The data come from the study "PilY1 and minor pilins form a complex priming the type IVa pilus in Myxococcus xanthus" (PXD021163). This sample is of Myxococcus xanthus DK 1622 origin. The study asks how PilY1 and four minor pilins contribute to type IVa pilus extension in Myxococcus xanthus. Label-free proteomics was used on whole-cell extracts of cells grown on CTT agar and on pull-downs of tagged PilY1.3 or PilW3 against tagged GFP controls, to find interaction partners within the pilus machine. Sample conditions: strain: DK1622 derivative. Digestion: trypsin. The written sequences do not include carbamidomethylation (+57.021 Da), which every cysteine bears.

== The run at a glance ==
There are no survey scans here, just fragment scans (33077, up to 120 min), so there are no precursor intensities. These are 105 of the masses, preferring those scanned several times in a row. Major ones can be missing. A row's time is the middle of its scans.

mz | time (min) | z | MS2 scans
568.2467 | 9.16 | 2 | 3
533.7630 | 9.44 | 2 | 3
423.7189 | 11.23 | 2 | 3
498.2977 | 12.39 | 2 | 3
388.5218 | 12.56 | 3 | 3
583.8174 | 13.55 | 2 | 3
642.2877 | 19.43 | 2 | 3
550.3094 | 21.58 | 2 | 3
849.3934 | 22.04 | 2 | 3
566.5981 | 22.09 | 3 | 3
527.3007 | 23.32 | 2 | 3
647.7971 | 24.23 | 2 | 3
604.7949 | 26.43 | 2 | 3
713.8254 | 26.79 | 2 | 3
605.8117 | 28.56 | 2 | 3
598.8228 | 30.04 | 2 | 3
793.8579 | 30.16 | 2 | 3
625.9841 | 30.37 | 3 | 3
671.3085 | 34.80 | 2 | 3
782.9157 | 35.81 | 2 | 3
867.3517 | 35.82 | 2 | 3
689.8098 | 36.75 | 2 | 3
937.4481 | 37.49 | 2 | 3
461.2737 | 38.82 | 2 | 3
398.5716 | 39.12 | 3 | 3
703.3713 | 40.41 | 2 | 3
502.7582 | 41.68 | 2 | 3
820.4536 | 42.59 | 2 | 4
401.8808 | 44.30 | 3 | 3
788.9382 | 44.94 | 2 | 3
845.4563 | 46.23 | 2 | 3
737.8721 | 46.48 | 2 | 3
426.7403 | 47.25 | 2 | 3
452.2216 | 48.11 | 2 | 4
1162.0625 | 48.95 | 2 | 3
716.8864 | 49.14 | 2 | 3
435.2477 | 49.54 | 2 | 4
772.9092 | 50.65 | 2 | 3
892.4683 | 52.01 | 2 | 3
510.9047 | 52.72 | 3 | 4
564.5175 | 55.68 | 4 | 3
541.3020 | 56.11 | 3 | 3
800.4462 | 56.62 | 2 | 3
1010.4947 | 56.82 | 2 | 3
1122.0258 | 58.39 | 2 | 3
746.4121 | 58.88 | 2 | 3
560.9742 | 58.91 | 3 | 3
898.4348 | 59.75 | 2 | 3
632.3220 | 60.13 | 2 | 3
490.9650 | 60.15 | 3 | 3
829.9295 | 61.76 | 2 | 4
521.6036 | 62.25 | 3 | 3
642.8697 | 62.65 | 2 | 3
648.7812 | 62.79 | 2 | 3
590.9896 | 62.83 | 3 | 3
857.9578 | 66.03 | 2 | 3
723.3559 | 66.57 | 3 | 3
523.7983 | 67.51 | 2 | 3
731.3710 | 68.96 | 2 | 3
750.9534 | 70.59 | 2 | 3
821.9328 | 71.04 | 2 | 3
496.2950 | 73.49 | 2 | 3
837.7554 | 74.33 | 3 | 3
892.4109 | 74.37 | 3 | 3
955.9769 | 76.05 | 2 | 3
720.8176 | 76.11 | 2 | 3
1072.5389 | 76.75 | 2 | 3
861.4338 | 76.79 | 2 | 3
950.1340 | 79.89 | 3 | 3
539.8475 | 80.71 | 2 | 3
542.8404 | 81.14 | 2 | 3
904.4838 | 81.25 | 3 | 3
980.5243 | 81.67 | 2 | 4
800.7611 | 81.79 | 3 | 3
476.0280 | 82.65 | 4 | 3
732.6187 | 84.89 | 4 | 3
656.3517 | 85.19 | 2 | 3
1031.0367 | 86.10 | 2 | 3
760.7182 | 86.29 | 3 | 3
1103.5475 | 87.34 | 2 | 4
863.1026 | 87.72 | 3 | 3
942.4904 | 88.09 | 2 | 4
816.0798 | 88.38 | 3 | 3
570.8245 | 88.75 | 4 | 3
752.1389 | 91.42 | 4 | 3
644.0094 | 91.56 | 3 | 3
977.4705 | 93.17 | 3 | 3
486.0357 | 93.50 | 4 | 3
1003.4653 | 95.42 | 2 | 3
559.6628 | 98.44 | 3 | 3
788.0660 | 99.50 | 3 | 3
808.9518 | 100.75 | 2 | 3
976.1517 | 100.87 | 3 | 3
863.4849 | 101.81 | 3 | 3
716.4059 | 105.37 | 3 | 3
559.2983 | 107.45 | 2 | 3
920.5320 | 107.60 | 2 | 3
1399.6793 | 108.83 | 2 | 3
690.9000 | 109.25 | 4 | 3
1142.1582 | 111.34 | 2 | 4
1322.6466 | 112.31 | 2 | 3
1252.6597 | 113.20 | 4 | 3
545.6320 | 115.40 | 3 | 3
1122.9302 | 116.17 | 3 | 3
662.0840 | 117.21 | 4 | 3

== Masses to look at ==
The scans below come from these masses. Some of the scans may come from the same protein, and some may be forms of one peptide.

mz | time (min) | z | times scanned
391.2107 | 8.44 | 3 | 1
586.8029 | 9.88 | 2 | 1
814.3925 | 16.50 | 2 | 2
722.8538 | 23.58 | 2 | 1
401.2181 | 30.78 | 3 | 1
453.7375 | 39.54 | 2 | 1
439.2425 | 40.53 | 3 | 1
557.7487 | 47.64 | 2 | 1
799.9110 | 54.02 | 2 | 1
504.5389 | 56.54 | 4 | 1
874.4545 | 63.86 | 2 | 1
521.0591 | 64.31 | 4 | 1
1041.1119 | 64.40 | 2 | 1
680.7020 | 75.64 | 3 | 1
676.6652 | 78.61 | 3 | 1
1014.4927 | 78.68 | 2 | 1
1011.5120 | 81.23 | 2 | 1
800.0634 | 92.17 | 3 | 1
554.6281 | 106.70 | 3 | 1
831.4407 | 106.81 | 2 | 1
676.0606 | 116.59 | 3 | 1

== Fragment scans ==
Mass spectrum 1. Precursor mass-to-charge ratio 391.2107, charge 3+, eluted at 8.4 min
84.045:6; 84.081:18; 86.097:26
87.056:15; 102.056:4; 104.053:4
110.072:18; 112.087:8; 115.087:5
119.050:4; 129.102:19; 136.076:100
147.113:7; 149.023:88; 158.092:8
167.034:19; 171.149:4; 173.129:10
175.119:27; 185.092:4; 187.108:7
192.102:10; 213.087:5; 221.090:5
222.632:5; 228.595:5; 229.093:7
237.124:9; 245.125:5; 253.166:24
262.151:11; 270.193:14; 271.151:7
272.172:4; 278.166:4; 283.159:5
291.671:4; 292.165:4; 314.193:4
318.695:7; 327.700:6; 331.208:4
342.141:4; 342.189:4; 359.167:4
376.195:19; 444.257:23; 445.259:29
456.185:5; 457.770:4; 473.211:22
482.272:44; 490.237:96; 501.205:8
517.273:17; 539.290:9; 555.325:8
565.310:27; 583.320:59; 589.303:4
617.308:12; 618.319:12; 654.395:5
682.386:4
Assignments:
Imm-L/I: 86.10
Imm-N: 87.06
Imm-R-NH3: 112.09
y1-NH3: 158.09
y1: 175.12
internal PD-CO: 185.09
internal PD: 213.09
internal NN: 229.09
y2-NH3: 245.13
b2-NH3: 253.17
y2: 262.15
b2: 270.19
b5-H2O++: 283.16
b5++: 292.17
y3-NH3: 359.17
y3: 376.20
y4-NH3: 473.21
b4: 482.27
y4: 490.24
a5: 555.33
b5-H2O: 565.31
b5: 583.32
y5: 589.30
a6: 654.40
b6: 682.39
Suggested sequence: LRPDTVNNSR
Probability correct: 99%
Alternatives: n/a
Source protein: Signal recognition particle protein (ffh, Q1D2W0)

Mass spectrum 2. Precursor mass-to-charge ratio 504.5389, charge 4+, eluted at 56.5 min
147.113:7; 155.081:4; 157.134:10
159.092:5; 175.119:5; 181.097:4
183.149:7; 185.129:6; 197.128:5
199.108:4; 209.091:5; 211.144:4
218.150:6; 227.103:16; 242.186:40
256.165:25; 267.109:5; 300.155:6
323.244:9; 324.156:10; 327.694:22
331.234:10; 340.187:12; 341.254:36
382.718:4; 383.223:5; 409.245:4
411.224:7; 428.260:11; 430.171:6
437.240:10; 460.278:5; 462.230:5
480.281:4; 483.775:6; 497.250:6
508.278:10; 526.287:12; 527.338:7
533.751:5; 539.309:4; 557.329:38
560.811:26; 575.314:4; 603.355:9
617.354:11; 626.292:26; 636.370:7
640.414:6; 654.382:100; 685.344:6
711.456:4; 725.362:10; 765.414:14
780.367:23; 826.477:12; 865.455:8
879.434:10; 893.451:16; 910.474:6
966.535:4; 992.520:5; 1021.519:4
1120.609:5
Assignments:
y1: 147.11
internal PG: 155.08
internal LA-CO: 157.13
internal LA: 185.13
internal VP: 197.13
internal EP-CO: 199.11
internal EP-H2O: 209.09
b4-NH3++: 211.14
y2: 218.15
internal EP: 227.10
b2: 242.19
internal HE: 267.11
b3-H2O: 323.24
internal PPE: 324.16
y6++: 327.69
y3: 331.23
internal PEL: 340.19
b3: 341.25
y7-H2O++: 382.72
internal PELA: 411.22
internal YHE: 430.17
internal PPEL: 437.24
y4: 460.28
b8++: 483.78
internal PVYH: 497.25
internal PPELA: 508.28
y5: 557.33
b10++: 560.81
b11++: 617.35
internal PVYHE: 626.29
y6-H2O: 636.37
y6: 654.38
y7-NH3: 765.41
b8: 966.54
b10: 1120.61
Suggested sequence: LKVPVYHEPGIQPPELAK
Probability correct: 99%
Alternatives: n/a
Source protein: Signal recognition particle protein (ffh, Q1D2W0)

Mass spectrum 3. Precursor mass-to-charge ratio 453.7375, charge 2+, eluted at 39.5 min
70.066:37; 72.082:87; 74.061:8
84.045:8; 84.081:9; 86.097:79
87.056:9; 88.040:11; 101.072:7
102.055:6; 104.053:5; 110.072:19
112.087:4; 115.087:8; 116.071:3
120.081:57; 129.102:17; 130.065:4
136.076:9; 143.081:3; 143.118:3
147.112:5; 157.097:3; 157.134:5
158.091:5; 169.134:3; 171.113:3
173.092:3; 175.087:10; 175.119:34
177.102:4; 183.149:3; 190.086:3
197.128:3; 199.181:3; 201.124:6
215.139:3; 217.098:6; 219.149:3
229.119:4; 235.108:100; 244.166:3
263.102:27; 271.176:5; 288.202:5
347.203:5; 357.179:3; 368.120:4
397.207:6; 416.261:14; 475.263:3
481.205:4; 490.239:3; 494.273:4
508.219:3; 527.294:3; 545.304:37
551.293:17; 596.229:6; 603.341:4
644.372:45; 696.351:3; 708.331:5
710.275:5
Assignments:
Imm-V: 72.08
Imm-E-H2O: 84.05
Imm-L/I: 86.10
a1: 88.04
Imm-Q: 101.07
Imm-E: 102.06
Imm-R-NH3: 112.09
Imm-F: 120.08
y1-NH3: 158.09
y1: 175.12
internal VE-CO: 201.12
internal VE: 229.12
a2: 235.11
b2: 263.10
y2-NH3: 271.18
y2: 288.20
internal VEQ: 357.18
y3: 416.26
y4-H2O: 527.29
y4: 545.30
y5: 644.37
Suggested sequence: DFVEQIR
Probability correct: 99%
Alternatives: n/a
Source protein: Signal recognition particle protein (ffh, Q1D2W0)

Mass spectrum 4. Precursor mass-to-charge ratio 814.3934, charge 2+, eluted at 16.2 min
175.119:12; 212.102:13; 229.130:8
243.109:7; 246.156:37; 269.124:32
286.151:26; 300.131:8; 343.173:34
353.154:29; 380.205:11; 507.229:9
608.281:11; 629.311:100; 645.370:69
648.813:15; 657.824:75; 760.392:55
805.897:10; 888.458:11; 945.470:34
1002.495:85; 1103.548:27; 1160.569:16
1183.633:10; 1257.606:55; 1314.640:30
Assignments:
y1: 175.12
internal GPG: 212.10
y2-NH3: 229.13
b4: 243.11
y2: 246.16
b6-H2O: 353.15
b8-H2O: 507.23
b9-H2O: 608.28
y14++: 629.31
y7: 645.37
y15-H2O++: 648.81
y15++: 657.82
y8: 760.39
y9: 888.46
y10: 945.47
y11: 1002.50
y12: 1103.55
y13: 1160.57
y14: 1257.61
y15: 1314.64
Suggested sequence: GGAGAGPGTGGQDGATAVAR
Probability correct: 99%
Alternatives: n/a
Source protein: UDP-glucose 4-epimerase (MXAN_5039, Q1D2C9)

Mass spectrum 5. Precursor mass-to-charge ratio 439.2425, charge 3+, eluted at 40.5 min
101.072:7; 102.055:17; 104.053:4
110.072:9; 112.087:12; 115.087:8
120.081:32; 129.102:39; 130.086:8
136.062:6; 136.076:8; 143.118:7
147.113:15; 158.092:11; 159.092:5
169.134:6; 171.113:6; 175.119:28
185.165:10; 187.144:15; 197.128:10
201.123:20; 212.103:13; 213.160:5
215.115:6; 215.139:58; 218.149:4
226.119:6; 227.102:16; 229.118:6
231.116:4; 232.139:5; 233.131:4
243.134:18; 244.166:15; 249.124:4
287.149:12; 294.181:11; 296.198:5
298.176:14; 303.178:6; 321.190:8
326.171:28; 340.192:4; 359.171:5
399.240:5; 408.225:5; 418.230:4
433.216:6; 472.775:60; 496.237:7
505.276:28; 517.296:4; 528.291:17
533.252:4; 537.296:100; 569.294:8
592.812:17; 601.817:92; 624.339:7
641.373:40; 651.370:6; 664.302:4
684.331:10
Assignments:
Imm-E: 102.06
Imm-R-NH3: 112.09
Imm-F: 120.08
internal GL-CO: 143.12
y1-NH3: 158.09
internal GL: 171.11
y1: 175.12
y2-NH3: 215.12
a2: 215.14
internal PAG: 226.12
y2: 232.14
b2: 243.13
y3: 303.18
y7++: 321.19
y8++: 399.24
y9++: 472.78
y10-H2O++: 528.29
y10++: 537.30
y11-H2O++: 592.81
y11++: 601.82
y7: 641.37
Suggested sequence: LEEFRPAGLAGR
Probability correct: 99%
Alternatives: n/a
Source protein: Signal recognition particle protein (ffh, Q1D2W0)

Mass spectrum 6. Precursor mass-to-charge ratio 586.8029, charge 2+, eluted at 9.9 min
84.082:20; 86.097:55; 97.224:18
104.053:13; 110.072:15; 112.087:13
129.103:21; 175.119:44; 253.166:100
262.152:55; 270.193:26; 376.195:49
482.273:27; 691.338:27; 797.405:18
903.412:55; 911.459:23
Relative to scan 1, the neutral mass is about 0.98 Da heavier. Recurring here: that scan's b2, b4, y1, y2 and y3.
Assignments:
Imm-L/I: 86.10
Imm-R-NH3: 112.09
y1: 175.12
b2-NH3: 253.17
y2: 262.15
b2: 270.19
y3: 376.20
b4: 482.27
y6: 691.34
y8: 903.41
b8: 911.46
Suggested sequence: LRPDTVN[Deamidated]NSR
Probability correct: 75%
Alternatives: LRPDTVNN[Deamidated]SR (20%)
Source protein: Signal recognition particle protein (ffh, Q1D2W0)

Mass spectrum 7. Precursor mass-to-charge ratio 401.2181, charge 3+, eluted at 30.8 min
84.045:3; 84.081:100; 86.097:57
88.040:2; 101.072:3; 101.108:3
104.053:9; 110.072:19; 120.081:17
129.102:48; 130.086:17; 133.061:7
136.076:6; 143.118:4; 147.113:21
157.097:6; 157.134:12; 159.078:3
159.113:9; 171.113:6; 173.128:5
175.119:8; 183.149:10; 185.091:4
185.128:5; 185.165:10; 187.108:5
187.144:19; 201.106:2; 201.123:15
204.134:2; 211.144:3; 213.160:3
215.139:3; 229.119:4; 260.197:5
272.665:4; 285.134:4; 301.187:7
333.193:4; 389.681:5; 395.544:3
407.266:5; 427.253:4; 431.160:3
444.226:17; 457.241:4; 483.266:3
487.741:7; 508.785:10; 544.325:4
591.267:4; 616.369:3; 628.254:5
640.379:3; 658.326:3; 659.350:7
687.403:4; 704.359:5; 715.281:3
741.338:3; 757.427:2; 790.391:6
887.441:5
Assignments:
Imm-K-NH3: 84.08
Imm-L/I: 86.10
Imm-D: 88.04
a1: 101.11
Imm-M: 104.05
Imm-H: 110.07
Imm-F: 120.08
y1-H2O: 129.10
y1-NH3: 130.09
y1: 147.11
y3++: 204.13
b2-NH3: 211.14
y2: 260.20
y4++: 272.67
b7-NH3++: 389.68
precursor-NH3+++: 395.54
y3: 407.27
internal SPMD: 431.16
y7++: 444.23
y8++: 487.74
y4: 544.33
internal PMDHF: 628.25
b6: 658.33
y5: 659.35
internal PMDHFI: 741.34
y6: 790.39
y7: 887.44
Suggested sequence: KVSPMDHFIK
Probability correct: 99%
Alternatives: n/a
Source protein: Signal recognition particle protein (ffh, Q1D2W0)

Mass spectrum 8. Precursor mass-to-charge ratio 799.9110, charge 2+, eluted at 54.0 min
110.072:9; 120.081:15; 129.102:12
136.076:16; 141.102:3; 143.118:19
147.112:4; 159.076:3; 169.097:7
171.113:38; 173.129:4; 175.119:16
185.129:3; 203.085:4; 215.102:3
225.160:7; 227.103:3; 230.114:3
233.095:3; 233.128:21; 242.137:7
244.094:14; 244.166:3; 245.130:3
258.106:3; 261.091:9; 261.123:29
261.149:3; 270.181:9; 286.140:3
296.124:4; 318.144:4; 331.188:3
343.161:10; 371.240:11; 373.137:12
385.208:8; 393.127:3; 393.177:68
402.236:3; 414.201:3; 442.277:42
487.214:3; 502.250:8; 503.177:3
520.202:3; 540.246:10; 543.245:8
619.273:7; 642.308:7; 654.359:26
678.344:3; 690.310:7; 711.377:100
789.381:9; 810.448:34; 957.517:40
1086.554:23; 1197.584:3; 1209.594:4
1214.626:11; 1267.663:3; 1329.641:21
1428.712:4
Assignments:
Imm-F: 120.08
internal AP-CO: 141.10
a2: 143.12
internal AP: 169.10
b2: 171.11
y1: 175.12
internal VD: 215.10
internal QE-CO: 230.11
internal DQ: 244.09
internal QE: 258.11
b3: 270.18
internal AVD: 286.14
internal VDQ: 343.16
y3: 371.24
internal DQE: 373.14
b4: 385.21
internal AVDQ: 414.20
y4: 442.28
internal DQEF: 520.20
b6: 642.31
y6: 654.36
y7: 711.38
b7: 789.38
y8: 810.45
y9: 957.52
y10: 1086.55
y11-NH3: 1197.58
y11: 1214.63
y12: 1329.64
y13: 1428.71
Suggested sequence: VAVDQEFVGPDAPVR
Probability correct: 99%
Alternatives: n/a
Source protein: Molybdopterin synthase catalytic subunit (moaDE, Q1D990)

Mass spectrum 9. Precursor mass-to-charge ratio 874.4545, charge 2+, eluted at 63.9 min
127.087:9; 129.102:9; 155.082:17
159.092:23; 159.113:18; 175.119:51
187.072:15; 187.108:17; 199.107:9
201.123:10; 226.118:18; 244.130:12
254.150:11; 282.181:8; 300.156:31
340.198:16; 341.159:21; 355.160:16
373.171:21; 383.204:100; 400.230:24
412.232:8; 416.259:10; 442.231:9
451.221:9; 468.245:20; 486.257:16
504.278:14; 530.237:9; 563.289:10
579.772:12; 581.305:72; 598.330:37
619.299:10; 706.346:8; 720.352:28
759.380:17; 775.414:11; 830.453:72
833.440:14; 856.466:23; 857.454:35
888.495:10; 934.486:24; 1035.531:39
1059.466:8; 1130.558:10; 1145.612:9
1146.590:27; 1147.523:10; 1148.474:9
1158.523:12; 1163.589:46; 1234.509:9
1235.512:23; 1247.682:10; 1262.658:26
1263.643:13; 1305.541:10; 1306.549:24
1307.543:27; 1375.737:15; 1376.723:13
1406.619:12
Assignments:
y1-H2O: 129.10
a2: 159.11
b2: 187.11
b3-H2O: 226.12
b3: 244.13
internal GEL: 300.16
b4-H2O: 355.16
b4: 373.17
b5-H2O: 468.25
b5: 486.26
y5: 504.28
y6: 619.30
y7: 720.35
y8: 833.44
y9: 934.49
y10: 1035.53
y11: 1163.59
y12: 1262.66
y13: 1375.74
Suggested sequence: SVGELVQTTITDTAGQK
Probability correct: 99%
Alternatives: n/a
Source protein: Signal recognition particle protein (ffh, Q1D2W0)

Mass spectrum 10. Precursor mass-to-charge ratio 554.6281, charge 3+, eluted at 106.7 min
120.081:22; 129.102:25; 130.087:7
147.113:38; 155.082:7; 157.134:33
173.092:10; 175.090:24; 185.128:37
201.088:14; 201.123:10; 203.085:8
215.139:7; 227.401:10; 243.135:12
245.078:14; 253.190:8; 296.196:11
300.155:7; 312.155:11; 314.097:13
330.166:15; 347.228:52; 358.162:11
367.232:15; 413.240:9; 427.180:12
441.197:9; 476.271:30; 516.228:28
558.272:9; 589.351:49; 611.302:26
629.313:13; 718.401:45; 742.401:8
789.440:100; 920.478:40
Assignments:
y1-H2O: 129.10
y1-NH3: 130.09
y1: 147.11
a2: 157.13
internal AE-CO: 173.09
internal MA-CO: 175.09
b2: 185.13
internal AE: 201.09
internal SL: 201.12
internal MA: 203.09
internal EL-CO: 215.14
internal EL: 243.14
internal DE: 245.08
internal AID: 300.16
internal ESL-H2O: 312.16
internal ESL: 330.17
y3: 347.23
internal IDE: 358.16
b4: 413.24
y4: 476.27
y5: 589.35
b6-H2O: 611.30
b6: 629.31
y6: 718.40
b7: 742.40
y7: 789.44
y8: 920.48
Suggested sequence: LAIDESLMAELESIK
Probability correct: 99%
Alternatives: n/a
Source protein: Signal recognition particle protein (ffh, Q1D2W0)

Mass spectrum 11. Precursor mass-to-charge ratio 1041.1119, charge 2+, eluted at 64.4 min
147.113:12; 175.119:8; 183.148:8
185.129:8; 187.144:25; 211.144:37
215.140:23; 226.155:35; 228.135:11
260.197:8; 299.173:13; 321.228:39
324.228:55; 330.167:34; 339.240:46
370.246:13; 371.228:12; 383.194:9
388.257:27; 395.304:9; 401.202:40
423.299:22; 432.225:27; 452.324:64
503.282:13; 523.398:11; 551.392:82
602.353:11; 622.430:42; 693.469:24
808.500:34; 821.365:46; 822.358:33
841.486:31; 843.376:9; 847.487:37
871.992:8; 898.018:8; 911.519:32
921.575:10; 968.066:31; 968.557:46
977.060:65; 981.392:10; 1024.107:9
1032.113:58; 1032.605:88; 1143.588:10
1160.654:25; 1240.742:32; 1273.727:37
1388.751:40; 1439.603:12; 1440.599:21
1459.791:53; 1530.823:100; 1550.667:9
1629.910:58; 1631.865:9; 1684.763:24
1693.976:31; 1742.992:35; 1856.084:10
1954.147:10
Assignments:
y1: 147.11
internal PL-CO: 183.15
internal PL: 211.14
b2: 226.16
y2: 260.20
b3-H2O: 321.23
internal PLL: 324.23
b3: 339.24
y3-H2O: 370.25
y3-NH3: 371.23
y3: 388.26
internal PLLV: 423.30
b4: 452.32
y4: 503.28
a5: 523.40
b5: 551.39
y5: 602.35
b6: 622.43
b7: 693.47
b8: 808.50
y8: 841.49
b16++: 847.49
y16++: 871.99
b17++: 911.52
b9: 921.58
b18++: 968.07
y18-NH3++: 968.56
y18++: 977.06
precursor-H2O++: 1032.11
precursor-NH3++: 1032.61
y10: 1160.65
b11: 1240.74
y11: 1273.73
y12: 1388.75
y13: 1459.79
y14: 1530.82
y15: 1629.91
b16: 1693.98
y16: 1742.99
y17: 1856.08
Suggested sequence: KPLLVAADIYRPAAVDQLK
Probability correct: 99%
Alternatives: n/a
Source protein: Signal recognition particle protein (ffh, Q1D2W0)

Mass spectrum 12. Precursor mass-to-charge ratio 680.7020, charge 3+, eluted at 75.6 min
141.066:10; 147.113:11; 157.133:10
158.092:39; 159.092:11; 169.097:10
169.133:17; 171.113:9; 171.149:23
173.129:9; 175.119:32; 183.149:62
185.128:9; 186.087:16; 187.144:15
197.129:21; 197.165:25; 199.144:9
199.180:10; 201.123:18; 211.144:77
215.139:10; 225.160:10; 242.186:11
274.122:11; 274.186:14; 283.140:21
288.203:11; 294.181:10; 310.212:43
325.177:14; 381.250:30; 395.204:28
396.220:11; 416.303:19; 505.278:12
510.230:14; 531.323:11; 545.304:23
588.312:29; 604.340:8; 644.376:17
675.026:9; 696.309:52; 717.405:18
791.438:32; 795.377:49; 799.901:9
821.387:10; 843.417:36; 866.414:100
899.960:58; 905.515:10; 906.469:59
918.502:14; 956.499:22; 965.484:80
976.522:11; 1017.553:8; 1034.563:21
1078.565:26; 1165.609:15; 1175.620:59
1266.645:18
Relative to scan 3, this peptide measures about 1133.62 Da heavier. The peaks in common include that scan's y1, y2, y4 and y5.
Assignments:
y1-NH3: 158.09
b3-H2O++: 169.13
y1: 175.12
b2-NH3: 225.16
b2: 242.19
y2: 288.20
y6++: 396.22
y4: 545.30
y5: 644.38
precursor-NH3+++: 675.03
y6: 791.44
y13++: 799.90
y14++: 843.42
y15++: 899.96
y7: 906.47
y16++: 956.50
y8: 1034.56
y9: 1165.61
y10: 1266.65
Suggested sequence: KLLSGQFTMKDFVEQIR
Probability correct: 99%
Alternatives: n/a
Source protein: Signal recognition particle protein (ffh, Q1D2W0)

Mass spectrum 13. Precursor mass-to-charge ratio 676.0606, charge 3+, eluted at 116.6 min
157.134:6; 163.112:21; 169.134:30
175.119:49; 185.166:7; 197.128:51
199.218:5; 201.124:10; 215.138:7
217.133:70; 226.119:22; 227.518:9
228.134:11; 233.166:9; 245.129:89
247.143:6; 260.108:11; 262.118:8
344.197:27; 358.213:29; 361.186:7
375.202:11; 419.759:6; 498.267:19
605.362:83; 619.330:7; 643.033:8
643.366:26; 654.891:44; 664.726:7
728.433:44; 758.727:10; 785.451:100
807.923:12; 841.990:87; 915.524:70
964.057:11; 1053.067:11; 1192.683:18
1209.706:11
Assignments:
a2: 169.13
y1: 175.12
b2: 197.13
internal PF-CO: 217.13
internal LN: 228.13
internal PF: 245.13
internal FV: 247.14
internal NF: 262.12
b3: 344.20
internal PFL: 358.21
internal NFV: 361.19
internal FLN: 375.20
y4: 498.27
y10++: 605.36
y16+++: 643.03
y11++: 654.89
y12++: 728.43
y13++: 785.45
y14++: 841.99
y15++: 915.52
y16++: 964.06
y10-NH3: 1192.68
y10: 1209.71
Suggested sequence: VPFLNFVPFVIVRPPER
Probability correct: 99%
Alternatives: n/a
Source protein: Signal peptidase I (lepB, Q1D6M0)

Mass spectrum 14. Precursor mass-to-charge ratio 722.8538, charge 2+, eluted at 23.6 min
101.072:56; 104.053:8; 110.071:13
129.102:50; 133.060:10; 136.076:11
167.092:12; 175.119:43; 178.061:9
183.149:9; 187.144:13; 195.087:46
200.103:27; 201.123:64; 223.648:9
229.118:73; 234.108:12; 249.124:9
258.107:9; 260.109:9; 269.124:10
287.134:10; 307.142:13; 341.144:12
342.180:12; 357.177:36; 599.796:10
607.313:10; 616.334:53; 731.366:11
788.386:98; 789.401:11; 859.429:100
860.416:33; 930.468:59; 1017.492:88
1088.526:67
Assignments:
Imm-Q: 101.07
y1: 175.12
internal QA: 200.10
a2: 201.12
b2: 229.12
internal EQ: 258.11
internal QAS-H2O: 269.12
internal QAS: 287.13
b3: 357.18
y12-H2O++: 599.80
y5: 616.33
y6: 731.37
y7: 788.39
y8: 859.43
y9: 930.47
y10: 1017.49
y11: 1088.53
Suggested sequence: VEQASAAGDAEQLR
Probability correct: 99%
Alternatives: n/a
Source protein: Signal peptidase I (lepB, Q1D6M0)

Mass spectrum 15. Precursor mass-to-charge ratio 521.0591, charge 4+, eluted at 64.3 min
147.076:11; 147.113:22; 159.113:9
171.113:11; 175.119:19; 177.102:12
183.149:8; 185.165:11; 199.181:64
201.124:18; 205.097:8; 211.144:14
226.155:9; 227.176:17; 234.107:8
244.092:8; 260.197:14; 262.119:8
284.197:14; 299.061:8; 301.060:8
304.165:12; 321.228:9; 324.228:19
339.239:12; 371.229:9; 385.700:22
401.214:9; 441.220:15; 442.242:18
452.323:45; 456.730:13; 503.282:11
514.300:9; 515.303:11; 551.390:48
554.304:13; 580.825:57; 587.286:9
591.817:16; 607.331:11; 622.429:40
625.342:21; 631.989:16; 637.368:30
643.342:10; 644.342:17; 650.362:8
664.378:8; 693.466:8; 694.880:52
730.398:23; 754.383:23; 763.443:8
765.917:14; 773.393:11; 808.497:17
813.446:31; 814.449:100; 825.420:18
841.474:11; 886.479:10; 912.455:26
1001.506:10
The same neutral mass as scan 11, at another charge and at about the same time. Recurring here: scan 11's b5, b6, b7, b8, y1, y2, y4 and y8.
Assignments:
y1: 147.11
b2: 226.16
y2: 260.20
internal LVA: 284.20
b3-H2O: 321.23
internal PLL: 324.23
b3: 339.24
y3-NH3: 371.23
b4: 452.32
y4: 503.28
b5: 551.39
y10++: 580.83
b6: 622.43
y11++: 637.37
b7: 693.47
y12++: 694.88
y13++: 730.40
y14++: 765.92
b8: 808.50
y8: 841.47
Suggested sequence: KPLLVAADIYRPAAVDQLK
Probability correct: 99%
Alternatives: n/a
Source protein: Signal recognition particle protein (ffh, Q1D2W0)
Probably mixed in: IGAVHSVVFGGFSAEALHER [z=4] - b2 171.11, y1 175.12, y3 441.22, y4 554.30, y5 625.34, b7 664.38, y6 754.38, b8 763.44, y7 825.42, y8 912.46

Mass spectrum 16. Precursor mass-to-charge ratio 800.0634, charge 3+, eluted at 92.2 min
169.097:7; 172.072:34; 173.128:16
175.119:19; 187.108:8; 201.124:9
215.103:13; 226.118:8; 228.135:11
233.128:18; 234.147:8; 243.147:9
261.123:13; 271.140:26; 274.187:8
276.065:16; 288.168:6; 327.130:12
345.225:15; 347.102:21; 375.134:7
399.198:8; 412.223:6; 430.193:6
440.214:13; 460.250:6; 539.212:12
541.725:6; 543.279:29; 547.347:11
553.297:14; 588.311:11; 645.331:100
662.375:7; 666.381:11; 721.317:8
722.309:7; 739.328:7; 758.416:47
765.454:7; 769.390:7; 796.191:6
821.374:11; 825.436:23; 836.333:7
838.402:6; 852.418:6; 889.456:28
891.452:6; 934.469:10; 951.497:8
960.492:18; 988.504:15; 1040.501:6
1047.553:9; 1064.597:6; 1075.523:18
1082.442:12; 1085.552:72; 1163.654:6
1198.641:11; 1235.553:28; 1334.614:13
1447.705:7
Assignments:
b2: 172.07
y1: 175.12
internal QP: 226.12
internal VQ: 228.14
a3: 243.15
b3: 271.14
y2: 274.19
internal CD: 276.07
internal PDN: 327.13
y3: 345.23
internal CDA: 347.10
internal VCD: 375.13
b4: 399.20
internal VQPD: 440.21
y4: 460.25
internal PDNIL: 553.30
y5: 588.31
y6: 645.33
internal PDNILL: 666.38
y7: 758.42
b8-NH3: 821.37
b8: 838.40
y8: 889.46
b9-NH3: 934.47
b9: 951.50
y9: 960.49
b10-NH3: 1047.55
y10: 1075.52
y11: 1235.55
y12: 1334.61
y13: 1447.71
Suggested sequence: GNVQPDNILLVCDAMIGQDAVR
Probability correct: 99%
Alternatives: n/a
Source protein: Signal recognition particle protein (ffh, Q1D2W0)

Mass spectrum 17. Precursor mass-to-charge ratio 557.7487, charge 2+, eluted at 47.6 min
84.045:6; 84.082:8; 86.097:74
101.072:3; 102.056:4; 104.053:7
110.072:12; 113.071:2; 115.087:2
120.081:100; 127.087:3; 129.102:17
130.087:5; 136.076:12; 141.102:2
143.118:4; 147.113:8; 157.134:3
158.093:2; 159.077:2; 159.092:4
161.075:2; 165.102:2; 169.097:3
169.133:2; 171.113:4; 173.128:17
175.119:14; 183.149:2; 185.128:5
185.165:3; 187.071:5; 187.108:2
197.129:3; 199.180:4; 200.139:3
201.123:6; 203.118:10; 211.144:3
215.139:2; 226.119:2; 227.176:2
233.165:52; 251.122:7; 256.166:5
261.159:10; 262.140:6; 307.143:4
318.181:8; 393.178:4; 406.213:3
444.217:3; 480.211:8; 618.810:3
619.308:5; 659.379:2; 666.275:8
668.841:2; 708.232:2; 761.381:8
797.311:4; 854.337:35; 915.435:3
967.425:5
Assignments:
Imm-E-H2O: 84.05
Imm-K-NH3: 84.08
Imm-L/I: 86.10
Imm-E: 102.06
Imm-M: 104.05
Imm-F: 120.08
y1-H2O: 129.10
y1-NH3: 130.09
internal LG-CO: 143.12
y1: 147.11
internal GE-CO: 159.08
internal LG: 171.11
internal GE: 187.07
a2: 233.17
b2: 261.16
y2: 262.14
b3: 318.18
y3: 393.18
y4: 480.21
y6: 666.28
y7: 797.31
y8: 854.34
y9: 967.43
Suggested sequence: FLGMGESMDK
Probability correct: 99%
Alternatives: n/a
Source protein: Signal recognition particle protein (ffh, Q1D2W0)

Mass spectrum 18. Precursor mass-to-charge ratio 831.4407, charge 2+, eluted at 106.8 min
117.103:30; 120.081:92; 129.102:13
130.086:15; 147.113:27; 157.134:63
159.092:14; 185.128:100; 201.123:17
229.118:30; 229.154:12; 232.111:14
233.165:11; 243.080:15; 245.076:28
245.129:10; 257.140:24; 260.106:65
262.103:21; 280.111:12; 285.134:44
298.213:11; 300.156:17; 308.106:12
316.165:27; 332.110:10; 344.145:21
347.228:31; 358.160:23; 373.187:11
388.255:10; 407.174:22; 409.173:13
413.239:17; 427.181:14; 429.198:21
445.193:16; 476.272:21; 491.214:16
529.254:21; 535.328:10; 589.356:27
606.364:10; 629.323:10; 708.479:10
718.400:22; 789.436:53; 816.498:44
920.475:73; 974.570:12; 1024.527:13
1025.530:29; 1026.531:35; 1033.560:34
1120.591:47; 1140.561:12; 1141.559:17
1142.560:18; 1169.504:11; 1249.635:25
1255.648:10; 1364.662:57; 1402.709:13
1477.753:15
The same neutral mass as scan 10, in a different charge state and at about the same time. The peaks in common include scan 10's b4, y1, y3, y4, y5, y6, y7 and y8.
Assignments:
y1-H2O: 129.10
y1-NH3: 130.09
y1: 147.11
a2: 157.13
b2: 185.13
internal SL: 201.12
internal ID: 229.12
internal DE: 245.08
b3: 298.21
internal AID: 300.16
internal DES: 332.11
y3: 347.23
internal IDE: 358.16
b4: 413.24
internal AIDE: 429.20
internal IDES: 445.19
y4: 476.27
y5: 589.36
y6: 718.40
y7: 789.44
y8: 920.48
y9: 1033.56
y10: 1120.59
y11: 1249.64
y12: 1364.66
y13: 1477.75
Suggested sequence: LAIDESLMAELESIK
Probability correct: 99%
Alternatives: n/a
Source protein: Signal recognition particle protein (ffh, Q1D2W0)

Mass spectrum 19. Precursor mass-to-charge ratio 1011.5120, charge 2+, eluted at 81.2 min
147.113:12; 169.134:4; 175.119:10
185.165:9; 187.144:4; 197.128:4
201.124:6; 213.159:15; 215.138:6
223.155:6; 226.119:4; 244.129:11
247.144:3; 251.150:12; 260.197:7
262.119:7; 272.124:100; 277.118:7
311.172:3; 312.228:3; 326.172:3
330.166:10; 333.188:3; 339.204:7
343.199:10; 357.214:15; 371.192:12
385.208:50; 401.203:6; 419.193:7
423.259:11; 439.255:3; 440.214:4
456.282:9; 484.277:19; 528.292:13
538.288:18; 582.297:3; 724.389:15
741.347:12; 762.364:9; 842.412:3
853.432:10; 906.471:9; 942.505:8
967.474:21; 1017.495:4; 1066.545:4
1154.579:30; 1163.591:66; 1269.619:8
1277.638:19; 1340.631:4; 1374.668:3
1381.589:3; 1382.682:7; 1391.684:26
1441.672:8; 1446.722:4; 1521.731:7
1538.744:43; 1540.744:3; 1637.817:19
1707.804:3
Assignments:
y1: 147.11
internal PV-CO: 169.13
internal VI-CO: 185.17
internal PV: 197.13
internal VI: 213.16
a3: 244.13
internal VF: 247.14
y2: 260.20
internal FN: 262.12
b3: 272.12
internal NPV: 311.17
internal VIV: 312.23
a4: 357.21
b4: 385.21
y3: 423.26
internal PVNE: 440.21
a5: 456.28
b5: 484.28
y4: 538.29
y10++: 582.30
y6: 724.39
b8-NH3: 842.41
y7: 853.43
y8: 967.47
y9: 1066.55
y10: 1163.59
y11: 1277.64
y12-NH3: 1374.67
y12: 1391.68
y13-NH3: 1521.73
y13: 1538.74
y14: 1637.82
Suggested sequence: GDVIVFNNPVNESVDYIK
Probability correct: 99%
Alternatives: n/a
Source protein: Signal peptidase I (lepB, Q1D6M0)
Probably mixed in: TGDM[Oxidation]GYLDPDGYLYITGR [z=2] - y1 175.12, y3 333.19, y8 942.51, y10 1154.58, y11 1269.62

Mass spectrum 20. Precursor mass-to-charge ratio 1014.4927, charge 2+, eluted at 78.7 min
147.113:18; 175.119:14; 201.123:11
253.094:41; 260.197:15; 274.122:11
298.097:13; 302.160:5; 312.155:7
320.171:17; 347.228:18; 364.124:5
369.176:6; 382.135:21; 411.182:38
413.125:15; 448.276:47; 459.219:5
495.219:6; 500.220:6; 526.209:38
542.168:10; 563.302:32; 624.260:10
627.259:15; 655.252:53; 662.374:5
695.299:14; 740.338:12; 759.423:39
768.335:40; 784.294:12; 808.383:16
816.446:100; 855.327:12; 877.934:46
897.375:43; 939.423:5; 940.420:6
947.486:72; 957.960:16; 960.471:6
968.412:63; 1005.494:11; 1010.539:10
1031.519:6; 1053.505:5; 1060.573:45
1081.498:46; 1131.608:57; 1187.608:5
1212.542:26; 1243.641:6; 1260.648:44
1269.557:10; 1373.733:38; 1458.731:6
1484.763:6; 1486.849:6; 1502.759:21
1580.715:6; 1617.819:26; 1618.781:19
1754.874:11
Assignments:
y1: 147.11
internal SL: 201.12
internal HD: 253.09
y2: 260.20
b2: 274.12
internal CH: 298.10
internal PVD: 312.16
y3: 347.23
internal HDE-H2O: 364.12
internal GPVD: 369.18
internal HDE: 382.14
b3: 411.18
internal CHD: 413.13
y4: 448.28
internal HDEL: 495.22
b4: 526.21
internal CHDE: 542.17
y5: 563.30
a5: 627.26
b5: 655.25
y6: 662.37
a6: 740.34
y7: 759.42
b6: 768.34
y8: 816.45
y16++: 877.93
b7: 897.38
a8: 940.42
y9: 947.49
y17++: 957.96
b8: 968.41
precursor-H2O++: 1005.49
a9: 1053.51
y10: 1060.57
b9: 1081.50
y11: 1131.61
b10: 1212.54
y12: 1260.65
b11: 1269.56
y13: 1373.73
y14-H2O: 1484.76
y14: 1502.76
b14: 1580.72
y15: 1617.82
y16: 1754.87
Suggested sequence: ICHDELEALMGPVDTSLK
Probability correct: 99%
Alternatives: n/a
Source protein: Signal recognition particle protein (ffh, Q1D2W0)

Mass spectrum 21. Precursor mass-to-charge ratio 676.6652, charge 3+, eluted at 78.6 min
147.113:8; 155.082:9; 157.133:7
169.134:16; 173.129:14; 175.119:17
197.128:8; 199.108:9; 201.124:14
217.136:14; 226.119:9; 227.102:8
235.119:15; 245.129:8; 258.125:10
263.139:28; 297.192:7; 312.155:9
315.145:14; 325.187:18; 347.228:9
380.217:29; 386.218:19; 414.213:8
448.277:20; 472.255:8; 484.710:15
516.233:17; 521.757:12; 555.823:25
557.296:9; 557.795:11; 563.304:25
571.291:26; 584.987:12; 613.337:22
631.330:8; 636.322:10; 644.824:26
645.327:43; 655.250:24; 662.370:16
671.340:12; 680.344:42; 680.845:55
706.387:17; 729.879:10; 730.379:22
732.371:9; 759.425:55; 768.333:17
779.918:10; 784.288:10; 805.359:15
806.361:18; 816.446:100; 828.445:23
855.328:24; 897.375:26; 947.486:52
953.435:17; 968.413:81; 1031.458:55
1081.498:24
Same neutral mass as scan 20, at another charge and at about the same time. Recurring here: that scan's y1, y3, y4, y5, y6, y7, y8 and y9.
Assignments:
y1: 147.11
internal PVD: 312.16
y3: 347.23
y7++: 380.22
y4: 448.28
b8++: 484.71
y11-H2O++: 557.30
y11-NH3++: 557.80
y5: 563.30
b5: 655.25
y6: 662.37
y7: 759.43
b6: 768.33
y8: 816.45
b7: 897.38
y9: 947.49
b8: 968.41
b9: 1081.50
Suggested sequence: ICHDELEALMGPVDTSLK
Probability correct: 99%
Alternatives: n/a
Source protein: Signal recognition particle protein (ffh, Q1D2W0)

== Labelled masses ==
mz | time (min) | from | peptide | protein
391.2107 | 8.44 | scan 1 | LRPDTVNNSR | ffh
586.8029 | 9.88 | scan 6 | LRPDTVN[Deamidated]NSR (site uncertain) | ffh
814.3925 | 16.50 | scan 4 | GGAGAGPGTGGQDGATAVAR | UDP-glucose 4-epimerase (Q1D2C9)
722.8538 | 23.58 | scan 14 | VEQASAAGDAEQLR | lepB
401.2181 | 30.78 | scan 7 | KVSPMDHFIK | ffh
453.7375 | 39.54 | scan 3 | DFVEQIR | ffh
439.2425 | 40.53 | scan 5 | LEEFRPAGLAGR | ffh
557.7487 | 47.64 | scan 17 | FLGMGESMDK | ffh
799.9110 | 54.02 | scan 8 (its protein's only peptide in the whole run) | VAVDQEFVGPDAPVR | moaDE (rests on one peptide)
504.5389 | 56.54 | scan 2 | LKVPVYHEPGIQPPELAK | ffh
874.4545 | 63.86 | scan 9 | SVGELVQTTITDTAGQK | ffh
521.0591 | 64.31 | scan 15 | KPLLVAADIYRPAAVDQLK | ffh
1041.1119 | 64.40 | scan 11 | KPLLVAADIYRPAAVDQLK | ffh
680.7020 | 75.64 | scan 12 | KLLSGQFTMKDFVEQIR | ffh
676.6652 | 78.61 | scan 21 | ICHDELEALMGPVDTSLK | ffh
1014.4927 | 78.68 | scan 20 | ICHDELEALMGPVDTSLK | ffh
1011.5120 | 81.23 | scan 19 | GDVIVFNNPVNESVDYIK | lepB
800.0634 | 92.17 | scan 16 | GNVQPDNILLVCDAMIGQDAVR | ffh
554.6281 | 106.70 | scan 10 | LAIDESLMAELESIK | ffh
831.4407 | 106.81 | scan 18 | LAIDESLMAELESIK | ffh
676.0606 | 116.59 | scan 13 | VPFLNFVPFVIVRPPER | lepB

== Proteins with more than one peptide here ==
- Scans 1, 2, 3, 5, 6, 7, 9, 10, 11, 12, 15, 16, 17, 18, 20 and 21: 12 peptides of Signal recognition particle protein (ffh, Q1D2W0). These scans cover residues 59-75, 77-104, 141-159, 165-182, 204-240, 281-302, 331-347 and 395-404 of its 548 residues.
- Scans 13, 14 and 19: 3 peptides of Signal peptidase I (lepB, Q1D6M0). These scans cover residues 143-156 and 231-265 of its 418 residues.